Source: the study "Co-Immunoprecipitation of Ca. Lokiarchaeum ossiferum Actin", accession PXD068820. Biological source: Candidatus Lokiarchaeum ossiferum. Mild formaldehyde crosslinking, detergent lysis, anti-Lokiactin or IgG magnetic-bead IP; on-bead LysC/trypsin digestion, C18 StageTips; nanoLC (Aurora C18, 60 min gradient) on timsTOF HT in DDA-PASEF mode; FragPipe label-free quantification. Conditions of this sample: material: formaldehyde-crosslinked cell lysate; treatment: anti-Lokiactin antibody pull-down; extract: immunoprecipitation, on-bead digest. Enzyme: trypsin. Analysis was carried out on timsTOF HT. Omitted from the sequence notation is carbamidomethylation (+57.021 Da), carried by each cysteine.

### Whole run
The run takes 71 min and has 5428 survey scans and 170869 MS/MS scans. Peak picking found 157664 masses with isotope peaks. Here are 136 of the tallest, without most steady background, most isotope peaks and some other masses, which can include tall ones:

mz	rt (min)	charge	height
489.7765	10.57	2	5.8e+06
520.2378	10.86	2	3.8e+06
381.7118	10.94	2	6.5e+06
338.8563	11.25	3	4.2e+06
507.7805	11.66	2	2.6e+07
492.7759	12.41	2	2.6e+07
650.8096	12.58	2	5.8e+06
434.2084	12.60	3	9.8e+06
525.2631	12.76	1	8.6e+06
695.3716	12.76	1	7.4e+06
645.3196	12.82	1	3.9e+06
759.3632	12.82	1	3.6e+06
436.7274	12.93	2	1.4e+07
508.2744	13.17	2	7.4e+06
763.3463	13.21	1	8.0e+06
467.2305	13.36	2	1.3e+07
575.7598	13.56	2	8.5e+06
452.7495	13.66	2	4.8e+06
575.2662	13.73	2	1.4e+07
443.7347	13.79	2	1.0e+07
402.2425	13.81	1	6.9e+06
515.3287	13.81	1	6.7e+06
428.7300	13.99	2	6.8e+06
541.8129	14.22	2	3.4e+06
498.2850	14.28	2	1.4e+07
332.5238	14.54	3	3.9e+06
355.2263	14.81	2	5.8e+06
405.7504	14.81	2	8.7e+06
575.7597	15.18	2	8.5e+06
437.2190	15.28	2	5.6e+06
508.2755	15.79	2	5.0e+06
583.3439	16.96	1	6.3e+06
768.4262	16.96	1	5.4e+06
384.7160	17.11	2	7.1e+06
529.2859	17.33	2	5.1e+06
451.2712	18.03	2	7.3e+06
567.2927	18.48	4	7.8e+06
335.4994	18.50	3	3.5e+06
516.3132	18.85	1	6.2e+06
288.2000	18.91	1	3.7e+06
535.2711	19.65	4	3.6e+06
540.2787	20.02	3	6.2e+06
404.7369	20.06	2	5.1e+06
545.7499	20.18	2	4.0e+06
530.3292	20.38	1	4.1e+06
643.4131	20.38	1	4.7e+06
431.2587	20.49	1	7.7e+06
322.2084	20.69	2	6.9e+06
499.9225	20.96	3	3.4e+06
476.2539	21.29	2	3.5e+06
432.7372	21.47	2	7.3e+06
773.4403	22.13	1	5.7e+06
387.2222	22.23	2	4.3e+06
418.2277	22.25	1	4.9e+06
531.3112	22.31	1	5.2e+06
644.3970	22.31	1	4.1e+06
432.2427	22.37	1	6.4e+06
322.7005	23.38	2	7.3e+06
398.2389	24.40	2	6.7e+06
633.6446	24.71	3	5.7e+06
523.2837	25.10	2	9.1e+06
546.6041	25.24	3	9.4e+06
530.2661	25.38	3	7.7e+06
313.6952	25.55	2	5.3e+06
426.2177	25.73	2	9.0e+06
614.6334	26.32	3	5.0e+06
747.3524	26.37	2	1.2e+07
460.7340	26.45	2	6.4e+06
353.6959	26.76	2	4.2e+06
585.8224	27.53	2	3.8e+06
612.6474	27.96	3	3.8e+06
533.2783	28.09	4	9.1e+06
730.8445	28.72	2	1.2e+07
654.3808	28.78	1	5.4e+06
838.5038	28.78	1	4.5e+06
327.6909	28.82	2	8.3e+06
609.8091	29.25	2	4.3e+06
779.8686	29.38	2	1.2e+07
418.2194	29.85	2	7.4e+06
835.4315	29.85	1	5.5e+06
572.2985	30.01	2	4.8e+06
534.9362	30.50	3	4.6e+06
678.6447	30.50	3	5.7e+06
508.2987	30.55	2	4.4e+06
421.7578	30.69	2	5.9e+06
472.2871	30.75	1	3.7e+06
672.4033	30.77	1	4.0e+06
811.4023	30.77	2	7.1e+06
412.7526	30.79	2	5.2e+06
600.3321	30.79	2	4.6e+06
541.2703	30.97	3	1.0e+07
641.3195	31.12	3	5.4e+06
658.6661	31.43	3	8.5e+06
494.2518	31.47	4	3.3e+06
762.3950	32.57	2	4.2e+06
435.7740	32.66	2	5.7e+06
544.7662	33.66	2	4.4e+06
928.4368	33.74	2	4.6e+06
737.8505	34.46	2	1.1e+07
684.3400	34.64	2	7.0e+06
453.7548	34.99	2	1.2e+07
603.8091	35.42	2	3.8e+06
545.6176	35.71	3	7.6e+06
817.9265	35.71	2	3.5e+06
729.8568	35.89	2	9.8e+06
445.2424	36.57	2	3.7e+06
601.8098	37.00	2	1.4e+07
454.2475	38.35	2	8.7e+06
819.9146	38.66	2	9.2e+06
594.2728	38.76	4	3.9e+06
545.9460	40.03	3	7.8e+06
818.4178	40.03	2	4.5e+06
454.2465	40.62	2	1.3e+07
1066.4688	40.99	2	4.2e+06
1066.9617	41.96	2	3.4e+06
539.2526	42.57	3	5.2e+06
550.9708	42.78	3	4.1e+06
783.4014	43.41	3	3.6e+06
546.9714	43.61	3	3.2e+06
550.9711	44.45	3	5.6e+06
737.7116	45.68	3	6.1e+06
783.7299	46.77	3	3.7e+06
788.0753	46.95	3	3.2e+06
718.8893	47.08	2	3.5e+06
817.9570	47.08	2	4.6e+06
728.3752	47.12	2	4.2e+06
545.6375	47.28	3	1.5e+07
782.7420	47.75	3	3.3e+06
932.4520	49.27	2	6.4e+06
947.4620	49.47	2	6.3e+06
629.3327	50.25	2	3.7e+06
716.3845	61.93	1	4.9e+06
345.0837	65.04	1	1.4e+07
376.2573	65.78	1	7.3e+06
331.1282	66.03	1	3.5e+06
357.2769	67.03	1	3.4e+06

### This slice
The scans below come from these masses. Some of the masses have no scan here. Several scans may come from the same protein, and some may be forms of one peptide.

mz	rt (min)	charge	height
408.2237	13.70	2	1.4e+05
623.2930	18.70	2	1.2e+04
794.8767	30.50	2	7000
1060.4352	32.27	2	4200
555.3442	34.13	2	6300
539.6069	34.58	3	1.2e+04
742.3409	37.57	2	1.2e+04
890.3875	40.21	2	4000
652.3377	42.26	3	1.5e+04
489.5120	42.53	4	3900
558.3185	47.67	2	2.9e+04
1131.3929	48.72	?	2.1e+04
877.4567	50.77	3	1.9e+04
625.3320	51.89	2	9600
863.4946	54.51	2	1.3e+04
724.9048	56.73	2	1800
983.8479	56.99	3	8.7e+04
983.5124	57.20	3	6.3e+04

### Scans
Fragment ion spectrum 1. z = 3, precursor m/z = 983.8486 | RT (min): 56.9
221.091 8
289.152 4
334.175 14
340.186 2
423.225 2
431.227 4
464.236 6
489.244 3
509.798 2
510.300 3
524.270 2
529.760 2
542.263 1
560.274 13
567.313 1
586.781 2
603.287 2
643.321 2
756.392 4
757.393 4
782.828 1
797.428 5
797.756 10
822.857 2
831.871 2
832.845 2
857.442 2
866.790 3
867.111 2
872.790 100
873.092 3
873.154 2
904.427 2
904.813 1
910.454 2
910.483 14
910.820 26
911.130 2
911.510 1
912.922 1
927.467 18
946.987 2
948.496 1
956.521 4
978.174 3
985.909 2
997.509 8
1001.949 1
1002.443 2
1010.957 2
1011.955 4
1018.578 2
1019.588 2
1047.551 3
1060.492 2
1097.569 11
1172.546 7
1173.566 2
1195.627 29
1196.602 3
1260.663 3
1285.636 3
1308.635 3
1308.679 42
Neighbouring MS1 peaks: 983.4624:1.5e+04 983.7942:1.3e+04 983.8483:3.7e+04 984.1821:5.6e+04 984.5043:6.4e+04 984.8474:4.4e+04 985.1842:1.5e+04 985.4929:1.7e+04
Fragment annotation:
* 1018.578 = y9
* 509.798 = y9^2+
* 567.313 = y10^2+ +N(+0.98)
* 946.987 = y17^2+
* 997.509 = y18^2+ +T
* 1097.569 = y20^2+ +TV
* 1195.627 = y22^2+ +PV
* 1308.679 = y24^2+ +PE
* 872.790 = y24^3+
* 910.483 = y25^3+ +L
* 221.091 = b2 +GY
* 334.175 = b3 +L
* 431.227 = b4 +P
* 560.274 = b5 +E
* 756.392 = b7 +PV
* 857.442 = b8 +T
* 956.521 = b9 +V
* 542.263 = b5-H2O
* 978.174 = prec-NH3^3+
* 340.186 = internal LPE
* 423.225 = internal PEPV
* 524.270 = internal PEPVT
* 510.300 = y9^2+ isotope
* 910.820 = y25^3+ isotope
Ranking:
1. GYLPEPVTVTWNSGTLTN(+0.98)GVRTFPSVR (0.85)

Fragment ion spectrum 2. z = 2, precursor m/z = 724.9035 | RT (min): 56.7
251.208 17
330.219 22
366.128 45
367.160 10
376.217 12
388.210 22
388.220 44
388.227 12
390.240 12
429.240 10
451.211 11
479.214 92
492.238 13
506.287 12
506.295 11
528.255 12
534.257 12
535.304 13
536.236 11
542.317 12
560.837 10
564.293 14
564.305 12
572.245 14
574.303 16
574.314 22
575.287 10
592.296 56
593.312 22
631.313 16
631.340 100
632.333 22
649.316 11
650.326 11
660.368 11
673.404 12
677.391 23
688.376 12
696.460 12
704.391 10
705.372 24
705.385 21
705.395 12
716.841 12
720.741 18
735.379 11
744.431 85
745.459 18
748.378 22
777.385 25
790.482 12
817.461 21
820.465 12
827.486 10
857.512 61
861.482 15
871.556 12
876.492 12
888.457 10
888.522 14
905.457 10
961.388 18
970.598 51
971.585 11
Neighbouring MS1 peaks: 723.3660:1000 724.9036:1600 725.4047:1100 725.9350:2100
Fragment annotation:
* 388.220 = y4
* 574.314 = y6 +SV
* 631.340 = y7 +G
* 744.431 = y8 +L
* 857.512 = y9 +L
* 970.598 = y10 +L
* 366.128 = b3 +SDY
* 479.214 = b4 +L
* 592.296 = b5 +L
* 705.385 = b6 +L
* 564.305 = a5
* 677.391 = a6
* 390.240 = internal YLL
Ranking:
1. SDYLLLLGSVPGSK (0.99)
From: 50S ribosomal protein L3 (NEF87_002719, A0ABY6HSF2)

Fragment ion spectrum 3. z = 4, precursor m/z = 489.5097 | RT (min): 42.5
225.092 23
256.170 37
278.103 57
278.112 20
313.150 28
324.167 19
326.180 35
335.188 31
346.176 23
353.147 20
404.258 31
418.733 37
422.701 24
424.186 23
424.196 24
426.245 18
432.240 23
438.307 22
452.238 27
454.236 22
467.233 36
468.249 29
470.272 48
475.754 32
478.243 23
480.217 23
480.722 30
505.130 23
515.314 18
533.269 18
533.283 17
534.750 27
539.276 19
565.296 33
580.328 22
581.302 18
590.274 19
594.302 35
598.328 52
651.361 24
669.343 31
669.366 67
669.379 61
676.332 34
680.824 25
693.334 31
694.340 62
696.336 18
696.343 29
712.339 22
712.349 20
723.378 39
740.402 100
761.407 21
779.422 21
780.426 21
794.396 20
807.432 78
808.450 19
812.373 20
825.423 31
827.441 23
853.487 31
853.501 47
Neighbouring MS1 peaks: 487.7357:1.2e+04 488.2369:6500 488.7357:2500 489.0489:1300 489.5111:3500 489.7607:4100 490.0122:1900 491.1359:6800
Fragment annotation:
* 470.272 = y4
* 598.328 = y5 +Q
* 669.366 = y6 +A
* 335.188 = y6^2+
* 740.402 = y7 +A
* 853.487 = y8 +L
* 712.349 = b6
* 581.302 = y5-NH3
* 651.361 = y6-H2O
* 326.180 = y6-H2O^2+
* 723.378 = y7-NH3
* 418.733 = y8-NH3^2+
* 475.754 = y9-NH3^2+
* 565.296 = b5-H2O
* 694.340 = b6-H2O
* 324.167 = internal SHV
* 424.196 = internal AQSH
Ranking:
1. EIKPDEIYNLAAQSHVK (0.90)
From: GDP-mannose 4,6-dehydratase (gmd, A0ABY6HZN3)

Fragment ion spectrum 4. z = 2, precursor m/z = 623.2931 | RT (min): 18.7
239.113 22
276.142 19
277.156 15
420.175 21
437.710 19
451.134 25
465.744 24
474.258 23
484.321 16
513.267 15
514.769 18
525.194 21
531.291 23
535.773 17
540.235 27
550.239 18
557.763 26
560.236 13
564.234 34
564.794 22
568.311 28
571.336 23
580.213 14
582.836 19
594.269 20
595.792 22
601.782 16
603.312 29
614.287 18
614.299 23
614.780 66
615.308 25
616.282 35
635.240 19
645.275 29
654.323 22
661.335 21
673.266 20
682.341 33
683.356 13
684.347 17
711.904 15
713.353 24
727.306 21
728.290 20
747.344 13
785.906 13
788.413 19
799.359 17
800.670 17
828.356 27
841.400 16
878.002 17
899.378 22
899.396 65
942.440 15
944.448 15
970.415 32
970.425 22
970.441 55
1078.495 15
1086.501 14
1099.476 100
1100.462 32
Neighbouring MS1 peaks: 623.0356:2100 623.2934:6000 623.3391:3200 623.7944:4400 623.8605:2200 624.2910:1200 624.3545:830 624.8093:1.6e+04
Fragment annotation:
* 682.341 = y6
* 564.234 = b4
* 727.306 = b5 +Y
* 828.356 = b6 +T
* 899.396 = b7 +A
* 970.425 = b8 +A
* 1099.476 = b9 +E
* 550.239 = b9^2+
* 942.440 = a8
* 614.287 = prec-H2O^2+
* 614.780 = prec-NH3^2+
Ranking:
1. RYEDYTAAEK (0.99)
From: DNA-directed RNA polymerase subunit K (NEF87_003941, A0ABY6HYK2)

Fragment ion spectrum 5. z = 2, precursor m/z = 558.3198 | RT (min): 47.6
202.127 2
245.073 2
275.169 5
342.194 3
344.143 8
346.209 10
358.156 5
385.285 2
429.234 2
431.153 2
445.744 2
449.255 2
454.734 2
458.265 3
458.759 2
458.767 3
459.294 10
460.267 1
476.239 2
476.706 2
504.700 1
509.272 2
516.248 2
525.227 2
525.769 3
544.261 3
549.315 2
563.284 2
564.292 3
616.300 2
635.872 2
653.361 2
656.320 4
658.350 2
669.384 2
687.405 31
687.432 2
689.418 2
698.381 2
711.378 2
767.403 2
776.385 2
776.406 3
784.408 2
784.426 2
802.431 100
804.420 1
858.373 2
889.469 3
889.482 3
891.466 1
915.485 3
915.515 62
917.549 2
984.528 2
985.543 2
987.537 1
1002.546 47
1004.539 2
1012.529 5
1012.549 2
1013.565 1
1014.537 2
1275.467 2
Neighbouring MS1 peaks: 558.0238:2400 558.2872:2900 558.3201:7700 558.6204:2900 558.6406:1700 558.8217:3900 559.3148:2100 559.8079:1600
Fragment annotation:
* 275.169 = y3 +GAK
* 346.209 = y4 +A
* 459.294 = y5 +I
* 687.405 = y7 +EV
* 802.431 = y8 +D
* 915.515 = y9 +I
* 458.265 = y9^2+
* 1002.546 = y10 +S
* 429.234 = b4
* 784.426 = y8-H2O
* 449.255 = y9-H2O^2+
* 984.528 = y10-H2O
* 549.315 = prec-H2O^2+
* 458.767 = y9^2+ isotope
Ranking:
1. LSIDEVIAGAK (0.99)
From: Branched-chain-amino-acid aminotransferase (NEF87_001448, A0ABY6HNS4)

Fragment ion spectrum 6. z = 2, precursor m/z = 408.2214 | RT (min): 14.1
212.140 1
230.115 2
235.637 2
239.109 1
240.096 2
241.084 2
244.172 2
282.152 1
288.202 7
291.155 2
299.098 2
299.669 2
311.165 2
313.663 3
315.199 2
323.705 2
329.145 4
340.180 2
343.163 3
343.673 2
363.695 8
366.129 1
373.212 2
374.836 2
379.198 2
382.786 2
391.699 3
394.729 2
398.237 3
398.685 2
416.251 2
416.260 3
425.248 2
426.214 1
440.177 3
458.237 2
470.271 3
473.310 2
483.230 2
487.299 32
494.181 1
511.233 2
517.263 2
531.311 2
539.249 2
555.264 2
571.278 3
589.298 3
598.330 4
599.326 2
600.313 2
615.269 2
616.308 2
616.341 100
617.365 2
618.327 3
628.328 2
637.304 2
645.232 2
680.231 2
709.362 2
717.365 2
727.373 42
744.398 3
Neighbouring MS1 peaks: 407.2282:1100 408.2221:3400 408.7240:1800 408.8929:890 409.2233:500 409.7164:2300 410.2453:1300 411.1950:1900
Fragment annotation:
* 288.202 = y2 +LR
* 416.260 = y3 +Q
* 487.299 = y4 +A
* 616.341 = y5 +E
* 744.398 = y6 +Q
* 329.145 = b3 +AQE
* 470.271 = y4-NH3
* 235.637 = y4-NH3^2+
* 598.330 = y5-H2O
* 299.669 = y5-H2O^2+
* 727.373 = y6-NH3
* 363.695 = y6-H2O^2+
Ranking:
1. AQEAQLR (0.99)
From: Ketoisovalerate oxidoreductase subunit VorA (NEF87_002421, A0ABY6HRK0)

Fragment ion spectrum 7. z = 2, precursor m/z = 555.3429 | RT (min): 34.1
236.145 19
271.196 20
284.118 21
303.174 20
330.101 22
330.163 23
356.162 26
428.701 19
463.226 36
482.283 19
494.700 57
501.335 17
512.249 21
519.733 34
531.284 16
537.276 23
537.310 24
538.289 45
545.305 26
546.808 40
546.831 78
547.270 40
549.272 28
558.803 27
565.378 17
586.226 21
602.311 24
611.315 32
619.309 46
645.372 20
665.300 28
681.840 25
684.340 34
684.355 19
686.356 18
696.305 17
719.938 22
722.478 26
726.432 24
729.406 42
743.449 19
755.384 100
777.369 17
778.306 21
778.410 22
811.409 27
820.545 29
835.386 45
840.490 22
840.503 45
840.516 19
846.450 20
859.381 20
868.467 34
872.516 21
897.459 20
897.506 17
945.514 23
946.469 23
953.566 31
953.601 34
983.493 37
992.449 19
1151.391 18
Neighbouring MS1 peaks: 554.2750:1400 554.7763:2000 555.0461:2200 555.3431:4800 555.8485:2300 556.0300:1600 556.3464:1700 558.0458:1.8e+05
Fragment annotation:
* 545.305 = y5
* 743.449 = y7 +VV
* 840.490 = y8 +P
* 953.566 = y9 +I
* 565.378 = b5
* 820.545 = b8 +GVV
* 546.831 = prec-NH3^2+
Ranking:
1. RIPVVGVVDR (0.90)
From: Ketoisovalerate oxidoreductase subunit VorA (NEF87_002421, A0ABY6HRK0)

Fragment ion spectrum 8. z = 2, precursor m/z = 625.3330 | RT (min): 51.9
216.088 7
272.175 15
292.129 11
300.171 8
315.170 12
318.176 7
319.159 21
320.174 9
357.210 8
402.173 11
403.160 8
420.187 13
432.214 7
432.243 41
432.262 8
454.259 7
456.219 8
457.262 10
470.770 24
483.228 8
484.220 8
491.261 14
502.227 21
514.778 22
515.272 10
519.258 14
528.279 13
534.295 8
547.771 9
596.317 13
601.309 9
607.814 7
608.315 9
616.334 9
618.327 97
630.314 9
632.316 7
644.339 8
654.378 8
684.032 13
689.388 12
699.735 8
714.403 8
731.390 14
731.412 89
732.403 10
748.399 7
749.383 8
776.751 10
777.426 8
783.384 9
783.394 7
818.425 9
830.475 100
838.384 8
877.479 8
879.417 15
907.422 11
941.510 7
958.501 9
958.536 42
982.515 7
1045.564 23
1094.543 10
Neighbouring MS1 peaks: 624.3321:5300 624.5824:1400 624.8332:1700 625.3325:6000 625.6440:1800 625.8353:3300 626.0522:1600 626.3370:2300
Fragment annotation:
* 319.159 = y3 +DGK
* 432.243 = y4 +L
* 618.327 = y5 +W
* 731.412 = y6 +L
* 830.475 = y7 +V
* 958.536 = y8 +Q
* 1045.564 = y9 +S
* 292.129 = b3 +GFS
* 420.187 = b4 +Q
* 519.258 = b5 +V
* 818.425 = b7 +LW
* 601.309 = y5-NH3
* 941.510 = y8-NH3
* 470.770 = y8-H2O^2+
* 514.778 = y9-NH3^2+
* 402.173 = b4-H2O
* 403.160 = b4-NH3
* 502.227 = b5-NH3
* 491.261 = a5
* 616.334 = prec-H2O^2+
* 272.175 = internal LW-CO
* 300.171 = internal LW
* 528.279 = internal LWLD
Ranking:
1. GFSQVLWLDGK (0.99)
From: Branched-chain-amino-acid aminotransferase (NEF87_001448, A0ABY6HNS4)

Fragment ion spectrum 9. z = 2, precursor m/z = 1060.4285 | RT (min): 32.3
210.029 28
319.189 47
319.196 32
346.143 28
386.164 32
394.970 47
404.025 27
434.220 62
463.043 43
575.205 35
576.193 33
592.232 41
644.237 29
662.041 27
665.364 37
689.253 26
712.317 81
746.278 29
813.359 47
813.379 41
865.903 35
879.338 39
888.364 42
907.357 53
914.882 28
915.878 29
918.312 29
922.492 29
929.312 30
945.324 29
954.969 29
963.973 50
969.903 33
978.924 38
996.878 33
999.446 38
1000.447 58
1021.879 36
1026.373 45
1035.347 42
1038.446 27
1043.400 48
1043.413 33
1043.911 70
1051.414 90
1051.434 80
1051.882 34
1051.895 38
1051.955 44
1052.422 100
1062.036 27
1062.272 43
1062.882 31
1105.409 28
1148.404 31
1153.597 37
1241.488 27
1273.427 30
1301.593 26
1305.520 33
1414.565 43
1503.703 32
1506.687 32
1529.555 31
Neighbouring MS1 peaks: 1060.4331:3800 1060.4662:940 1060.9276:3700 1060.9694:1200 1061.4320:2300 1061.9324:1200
Fragment annotation:
* 319.196 = y3 +ATK
* 434.220 = y4 +D
* 712.317 = y6 +YD
* 813.359 = y7 +T
* 999.446 = y8 +W
* 1414.565 = y13
* 879.338 = y16^2+ +NDN
* 914.882 = y17^2+ +A
* 592.232 = b5
* 346.143 = b3-NH3
* 575.205 = b5-NH3
* 689.253 = b6-NH3
* 746.278 = b7-NH3
* 918.312 = b9-NH3
* 1051.414 = prec-H2O^2+
* 1051.895 = prec-NH3^2+
Ranking:
1. QYANDNGGDGEWTYDDATK (0.75)

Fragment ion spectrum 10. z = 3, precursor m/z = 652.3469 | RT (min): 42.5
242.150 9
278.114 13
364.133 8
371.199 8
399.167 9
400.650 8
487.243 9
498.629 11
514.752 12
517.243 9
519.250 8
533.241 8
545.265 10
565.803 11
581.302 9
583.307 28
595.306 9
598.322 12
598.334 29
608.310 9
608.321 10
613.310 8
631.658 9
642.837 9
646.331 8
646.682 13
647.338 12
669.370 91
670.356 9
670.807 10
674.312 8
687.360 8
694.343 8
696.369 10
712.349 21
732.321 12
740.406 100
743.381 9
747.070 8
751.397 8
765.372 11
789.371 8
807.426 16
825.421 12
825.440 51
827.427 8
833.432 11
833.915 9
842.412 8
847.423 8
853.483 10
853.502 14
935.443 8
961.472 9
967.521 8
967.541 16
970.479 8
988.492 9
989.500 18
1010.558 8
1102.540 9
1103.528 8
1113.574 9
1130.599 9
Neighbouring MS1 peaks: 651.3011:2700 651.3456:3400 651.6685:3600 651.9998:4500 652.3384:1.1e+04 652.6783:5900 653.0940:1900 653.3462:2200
The same neutral mass as scan 3, in a different charge state and at about the same time. Shared peaks include that scan's b6, y5, y6, y7 and y8.
Fragment annotation:
* 598.334 = y5
* 669.370 = y6 +A
* 740.406 = y7 +A
* 853.483 = y8 +L
* 967.541 = y9 +N
* 1130.599 = y10 +Y
* 565.803 = y10^2+
* 583.307 = b5
* 712.349 = b6 +E
* 825.440 = b7 +I
* 988.492 = b8 +Y
* 1102.540 = b9 +N
* 608.321 = b10^2+ +L
* 743.381 = b13^2+ +AAQ
* 581.302 = y5-NH3
* 1113.574 = y10-NH3
* 694.343 = b6-H2O
* 807.426 = b7-H2O
* 970.479 = b8-H2O
* 670.356 = b12-H2O^2+
* 646.331 = prec-H2O^3+
* 646.682 = prec-NH3^3+
* 278.114 = internal YN
* 732.321 = internal PDEIYN
Ranking:
1. EIKPDEIYNLAAQSHVK (0.99)
From: GDP-mannose 4,6-dehydratase (gmd, A0ABY6HZN3)

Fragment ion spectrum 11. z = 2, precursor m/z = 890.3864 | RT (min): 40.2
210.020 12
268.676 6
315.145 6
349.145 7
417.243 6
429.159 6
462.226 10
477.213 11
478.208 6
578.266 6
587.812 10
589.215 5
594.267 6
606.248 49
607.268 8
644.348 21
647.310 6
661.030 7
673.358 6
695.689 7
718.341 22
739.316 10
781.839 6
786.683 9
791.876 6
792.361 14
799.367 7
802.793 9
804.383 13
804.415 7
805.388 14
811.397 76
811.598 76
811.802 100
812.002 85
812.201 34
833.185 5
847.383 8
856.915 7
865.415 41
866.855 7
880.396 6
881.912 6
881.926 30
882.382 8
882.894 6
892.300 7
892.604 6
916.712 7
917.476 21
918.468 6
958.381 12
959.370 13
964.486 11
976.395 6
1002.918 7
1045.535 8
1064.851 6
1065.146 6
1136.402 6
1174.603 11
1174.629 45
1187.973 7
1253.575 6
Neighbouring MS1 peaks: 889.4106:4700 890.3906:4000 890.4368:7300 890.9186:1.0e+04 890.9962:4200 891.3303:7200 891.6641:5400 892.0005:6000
Fragment annotation:
* 644.348 = y5
* 804.383 = y6 +C
* 917.476 = y7 +I
* 1045.535 = y8 +Q
* 976.395 = b8
* 1136.402 = b9 +C
* 958.381 = b8-H2O
* 959.370 = b8-NH3
Ranking:
1. ECGVCEQICPMQIR (0.90)
From: 4Fe-4S ferredoxin-type domain-containing protein (NEF87_003656, A0ABY6HXS6)
Likely also present: YANQEPIVFANASAER (2+, m/z 890.44): b4 477.213, b5 606.248, y6 647.310, y8 865.415, y9 964.486, y11 1174.629

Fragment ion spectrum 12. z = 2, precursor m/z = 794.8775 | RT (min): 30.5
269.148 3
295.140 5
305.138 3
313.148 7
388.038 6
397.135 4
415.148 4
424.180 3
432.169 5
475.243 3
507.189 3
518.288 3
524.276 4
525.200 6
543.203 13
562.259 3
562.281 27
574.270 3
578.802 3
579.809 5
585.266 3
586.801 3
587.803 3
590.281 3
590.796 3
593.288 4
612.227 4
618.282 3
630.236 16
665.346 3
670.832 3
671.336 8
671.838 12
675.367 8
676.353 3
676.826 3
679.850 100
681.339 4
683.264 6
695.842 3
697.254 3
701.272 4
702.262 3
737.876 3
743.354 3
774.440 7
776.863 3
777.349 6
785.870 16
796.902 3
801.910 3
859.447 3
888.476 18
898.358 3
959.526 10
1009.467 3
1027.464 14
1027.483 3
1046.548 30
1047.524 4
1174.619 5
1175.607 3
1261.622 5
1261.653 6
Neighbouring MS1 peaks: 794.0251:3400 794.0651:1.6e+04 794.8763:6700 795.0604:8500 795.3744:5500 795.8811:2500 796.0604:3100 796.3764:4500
Fragment annotation:
* 475.243 = y4
* 562.281 = y5 +S
* 675.367 = y6 +L
* 774.440 = y7 +V
* 888.476 = y8 +N
* 959.526 = y9 +A
* 1046.548 = y10 +S
* 1174.619 = y11 +Q
* 587.803 = y11^2+
* 1261.653 = y12 +S
* 679.850 = y13^2+ +P
* 415.148 = b4
* 543.203 = b5 +Q
* 630.236 = b6 +S
* 701.272 = b7 +A
* 1027.464 = b10 +NVL
* 578.802 = y11-H2O^2+
* 670.832 = y13-H2O^2+
* 671.336 = y13-NH3^2+
* 397.135 = b4-H2O
* 525.200 = b5-H2O
* 612.227 = b6-H2O
* 683.264 = b7-H2O
* 1009.467 = b10-H2O
* 785.870 = prec-H2O^2+
* 295.140 = internal PSQ-H2O
* 313.148 = internal PSQ
* 585.266 = internal PSQSAN
* 671.838 = y13-NH3^2+ isotope
Ranking:
1. DDPSQSANVLSEAQK (0.75)

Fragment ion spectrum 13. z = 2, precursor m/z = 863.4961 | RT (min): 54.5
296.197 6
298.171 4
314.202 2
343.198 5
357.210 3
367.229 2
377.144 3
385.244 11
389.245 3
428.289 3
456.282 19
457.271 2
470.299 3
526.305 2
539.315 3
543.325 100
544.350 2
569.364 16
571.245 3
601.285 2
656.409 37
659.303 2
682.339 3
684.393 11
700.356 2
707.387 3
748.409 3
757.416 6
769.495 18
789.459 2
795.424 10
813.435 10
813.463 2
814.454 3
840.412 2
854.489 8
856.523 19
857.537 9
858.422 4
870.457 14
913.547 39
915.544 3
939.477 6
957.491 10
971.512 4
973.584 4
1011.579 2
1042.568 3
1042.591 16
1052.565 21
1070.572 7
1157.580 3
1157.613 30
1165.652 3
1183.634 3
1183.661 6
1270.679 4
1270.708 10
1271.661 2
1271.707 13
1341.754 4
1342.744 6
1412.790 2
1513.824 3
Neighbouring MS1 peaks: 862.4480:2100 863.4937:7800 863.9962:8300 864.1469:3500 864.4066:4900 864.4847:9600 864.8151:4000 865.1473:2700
Fragment annotation:
* 543.325 = y5
* 656.409 = y6 +L
* 769.495 = y7 +I
* 856.523 = y8 +S
* 913.547 = y9 +G
* 1042.591 = y10 +E
* 1157.613 = y11 +D
* 1270.708 = y12 +L
* 1513.824 = y15 +TAA
* 757.416 = y15^2+
* 385.244 = b4
* 456.282 = b5 +A
* 569.364 = b6 +L
* 684.393 = b7 +D
* 813.435 = b8 +E
* 870.457 = b9 +G
* 957.491 = b10 +S
* 1070.572 = b11 +I
* 1183.661 = b12 +L
* 748.409 = y15-H2O^2+
* 296.197 = b3-H2O
* 367.229 = b4-H2O
* 795.424 = b8-H2O
* 939.477 = b10-H2O
* 1052.565 = b11-H2O
* 1165.652 = b12-H2O
* 428.289 = a5
* 854.489 = prec-H2O^2+
* 1271.707 = y12 isotope
Ranking:
1. VITAALDEGSILPGITR (0.99)
From: Branched-chain-amino-acid aminotransferase (NEF87_001448, A0ABY6HNS4)

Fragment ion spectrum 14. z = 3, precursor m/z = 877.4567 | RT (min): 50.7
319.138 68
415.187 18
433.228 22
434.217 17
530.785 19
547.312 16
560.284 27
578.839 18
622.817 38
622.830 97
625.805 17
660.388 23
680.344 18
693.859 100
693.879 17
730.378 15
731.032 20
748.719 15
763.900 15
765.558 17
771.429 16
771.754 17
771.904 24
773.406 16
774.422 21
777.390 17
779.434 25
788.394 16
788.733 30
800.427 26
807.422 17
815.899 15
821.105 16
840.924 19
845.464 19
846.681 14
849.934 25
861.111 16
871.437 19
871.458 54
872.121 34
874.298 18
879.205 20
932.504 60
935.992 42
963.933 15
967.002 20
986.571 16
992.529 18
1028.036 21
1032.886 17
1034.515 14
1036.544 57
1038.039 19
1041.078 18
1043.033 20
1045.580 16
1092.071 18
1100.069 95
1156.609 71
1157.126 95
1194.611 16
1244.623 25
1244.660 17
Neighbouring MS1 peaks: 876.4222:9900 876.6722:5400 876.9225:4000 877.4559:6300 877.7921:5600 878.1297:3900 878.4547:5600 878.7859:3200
Fragment annotation: no ion series assigned
Ranking: unidentified

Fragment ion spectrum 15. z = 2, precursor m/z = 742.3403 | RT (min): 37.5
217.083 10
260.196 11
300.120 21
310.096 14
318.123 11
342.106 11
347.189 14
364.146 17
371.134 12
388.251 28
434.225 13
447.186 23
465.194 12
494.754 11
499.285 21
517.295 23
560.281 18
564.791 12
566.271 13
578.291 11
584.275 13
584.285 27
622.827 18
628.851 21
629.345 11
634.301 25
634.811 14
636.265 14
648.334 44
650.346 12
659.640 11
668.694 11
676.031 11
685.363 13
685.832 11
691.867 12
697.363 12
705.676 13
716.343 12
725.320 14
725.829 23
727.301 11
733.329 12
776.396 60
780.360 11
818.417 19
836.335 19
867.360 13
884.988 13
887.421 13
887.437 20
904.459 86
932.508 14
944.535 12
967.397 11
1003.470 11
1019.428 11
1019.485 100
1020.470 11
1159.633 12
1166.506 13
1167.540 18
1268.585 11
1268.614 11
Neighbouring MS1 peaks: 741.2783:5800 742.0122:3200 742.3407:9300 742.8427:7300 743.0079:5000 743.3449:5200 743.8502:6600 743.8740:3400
Fragment annotation:
* 260.196 = y2 +IK
* 388.251 = y3 +Q
* 517.295 = y4 +E
* 648.334 = y5 +M
* 776.396 = y6 +Q
* 904.459 = y7 +Q
* 1019.485 = y8 +D
* 634.301 = y10^2+ +TF
* 217.083 = b2 +DT
* 465.194 = b4 +TF
* 836.335 = b7 +DQQ
* 967.397 = b8 +M
* 499.285 = y4-H2O
* 887.437 = y7-NH3
* 300.120 = b3-H2O
* 447.186 = b4-H2O
* 733.329 = prec-H2O^2+
Ranking:
1. DTTFDQQMEQIK (0.99)
From: Ketoisovalerate oxidoreductase subunit VorA (NEF87_002421, A0ABY6HRK0)

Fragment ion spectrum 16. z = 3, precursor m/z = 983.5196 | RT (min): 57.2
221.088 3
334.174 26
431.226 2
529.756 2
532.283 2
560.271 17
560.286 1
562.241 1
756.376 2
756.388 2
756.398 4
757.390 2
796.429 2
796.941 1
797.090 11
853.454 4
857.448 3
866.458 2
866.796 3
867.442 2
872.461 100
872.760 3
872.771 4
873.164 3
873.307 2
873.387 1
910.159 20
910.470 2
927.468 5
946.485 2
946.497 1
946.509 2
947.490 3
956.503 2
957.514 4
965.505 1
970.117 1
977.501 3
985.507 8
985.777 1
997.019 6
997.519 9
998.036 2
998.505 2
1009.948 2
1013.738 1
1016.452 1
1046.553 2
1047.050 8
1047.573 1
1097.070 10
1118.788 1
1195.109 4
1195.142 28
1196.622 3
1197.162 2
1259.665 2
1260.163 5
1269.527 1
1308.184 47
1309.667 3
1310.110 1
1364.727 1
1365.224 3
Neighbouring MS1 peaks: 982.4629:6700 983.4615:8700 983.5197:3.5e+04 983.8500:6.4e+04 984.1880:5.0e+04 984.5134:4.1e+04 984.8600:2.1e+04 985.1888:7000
Compared with scan 1, this peptide measures about 0.99 Da lighter. The peaks in common include that scan's b3, b4, b5, b7, b8 and b9. Shifted by that mass, divided by the ion's charge: that scan's y17^2+ to 946.497, y18^2+ to 997.019, y20^2+ to 1097.070, y22^2+ to 1195.142, y24^2+ to 1308.184.
Fragment annotation:
* 796.429 = y15^2+
* 853.454 = y16^2+ +N
* 946.497 = y17^2+ +W
* 997.019 = y18^2+ +T
* 1046.553 = y19^2+ +V
* 1097.070 = y20^2+ +T
* 1195.142 = y22^2+ +PV
* 1259.665 = y23^2+ +E
* 1308.184 = y24^2+ +P
* 872.461 = y24^3+
* 1364.727 = y25^2+ +L
* 910.159 = y25^3+
* 334.174 = b3 +GYL
* 431.226 = b4 +P
* 560.271 = b5 +E
* 756.388 = b7 +PV
* 857.448 = b8 +T
* 956.503 = b9 +V
* 977.501 = prec-H2O^3+
* 997.519 = y18^2+ isotope
* 1260.163 = y23^2+ isotope
* 1365.224 = y25^2+ isotope
Ranking:
1. GYLPEPVTVTWNSGTLTNGVRTFPSVR (0.90)

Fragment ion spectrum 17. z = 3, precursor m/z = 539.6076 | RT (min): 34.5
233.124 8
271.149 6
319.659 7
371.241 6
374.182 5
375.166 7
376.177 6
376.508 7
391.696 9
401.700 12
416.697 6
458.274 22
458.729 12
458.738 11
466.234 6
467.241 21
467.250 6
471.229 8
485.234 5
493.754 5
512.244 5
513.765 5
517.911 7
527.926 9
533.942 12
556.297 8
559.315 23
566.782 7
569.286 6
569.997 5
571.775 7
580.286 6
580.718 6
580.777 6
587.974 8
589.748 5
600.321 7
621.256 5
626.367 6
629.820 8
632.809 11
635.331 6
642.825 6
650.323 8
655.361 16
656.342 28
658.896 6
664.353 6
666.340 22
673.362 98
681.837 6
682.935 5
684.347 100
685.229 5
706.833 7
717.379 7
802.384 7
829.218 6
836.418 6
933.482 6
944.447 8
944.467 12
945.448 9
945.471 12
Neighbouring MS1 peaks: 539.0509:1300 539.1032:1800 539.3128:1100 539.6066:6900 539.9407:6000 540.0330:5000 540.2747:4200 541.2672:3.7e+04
Fragment annotation:
* 371.241 = y3 +VPR
* 458.274 = y4 +S
* 559.315 = y5 +T
* 673.362 = y6 +N
* 836.418 = y7 +Y
* 933.482 = y8 +P
* 467.241 = y8^2+
* 650.323 = y11^2+ +HTQ
* 556.297 = b5
* 684.347 = b6 +Q
* 944.467 = b8 +PY
* 580.286 = b10^2+ +NT
* 655.361 = y6-H2O
* 656.342 = y6-NH3
* 458.729 = y8-NH3^2+
* 666.340 = b6-H2O
* 571.775 = b10-NH3^2+
* 533.942 = prec-NH3^3+
* 375.166 = internal PYN
* 945.471 = b8 isotope
Ranking:
1. GLFHTQPYNTSVPR (0.99)
From: 50S ribosomal protein L3 (NEF87_002719, A0ABY6HSF2)

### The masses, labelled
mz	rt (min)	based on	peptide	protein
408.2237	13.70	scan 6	AQEAQLR	Ketoisovalerate oxidoreductase subunit VorA (A0ABY6HRK0)
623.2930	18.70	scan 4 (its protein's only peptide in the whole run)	RYEDYTAAEK	DNA-directed RNA polymerase subunit K (A0ABY6HYK2) (rests on one peptide)
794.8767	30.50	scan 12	DDPSQSANVLSEAQK (uncertain)	-
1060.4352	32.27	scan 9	QYANDNGGDGEWTYDDATK (uncertain)	-
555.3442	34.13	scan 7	RIPVVGVVDR	Ketoisovalerate oxidoreductase subunit VorA (A0ABY6HRK0)
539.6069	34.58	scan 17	GLFHTQPYNTSVPR	50S ribosomal protein L3 (A0ABY6HSF2)
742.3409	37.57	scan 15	DTTFDQQMEQIK	Ketoisovalerate oxidoreductase subunit VorA (A0ABY6HRK0)
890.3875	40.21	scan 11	ECGVCEQICPMQIR	4Fe-4S ferredoxin-type domain-containing protein (A0ABY6HXS6)
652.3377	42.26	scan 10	EIKPDEIYNLAAQSHVK	gmd
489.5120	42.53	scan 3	EIKPDEIYNLAAQSHVK	gmd
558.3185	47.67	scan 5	LSIDEVIAGAK	Branched-chain-amino-acid aminotransferase (A0ABY6HNS4)
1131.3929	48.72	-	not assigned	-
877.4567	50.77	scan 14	not assigned	-
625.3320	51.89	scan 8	GFSQVLWLDGK	Branched-chain-amino-acid aminotransferase (A0ABY6HNS4)
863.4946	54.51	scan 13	VITAALDEGSILPGITR	Branched-chain-amino-acid aminotransferase (A0ABY6HNS4)
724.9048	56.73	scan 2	SDYLLLLGSVPGSK	50S ribosomal protein L3 (A0ABY6HSF2)
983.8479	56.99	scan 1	GYLPEPVTVTWNSGTLTN(+0.98)GVRTFPSVR	-
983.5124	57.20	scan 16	GYLPEPVTVTWNSGTLTNGVRTFPSVR	-

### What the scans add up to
- Scans 2 and 17: 2 peptides of 50S ribosomal protein L3 (NEF87_002719, A0ABY6HSF2). These scans cover residues 157-170 and 303-316 of its 350 residues.
- Scans 5, 8 and 13: 3 peptides of Branched-chain-amino-acid aminotransferase (NEF87_001448, A0ABY6HNS4). These scans cover residues 212-222, 243-259 and 278-288 of its 353 residues.
- Scans 6, 7 and 15: 3 peptides of Ketoisovalerate oxidoreductase subunit VorA (NEF87_002421, A0ABY6HRK0). These scans cover residues 234-240, 323-332 and 374-385 of its 430 residues.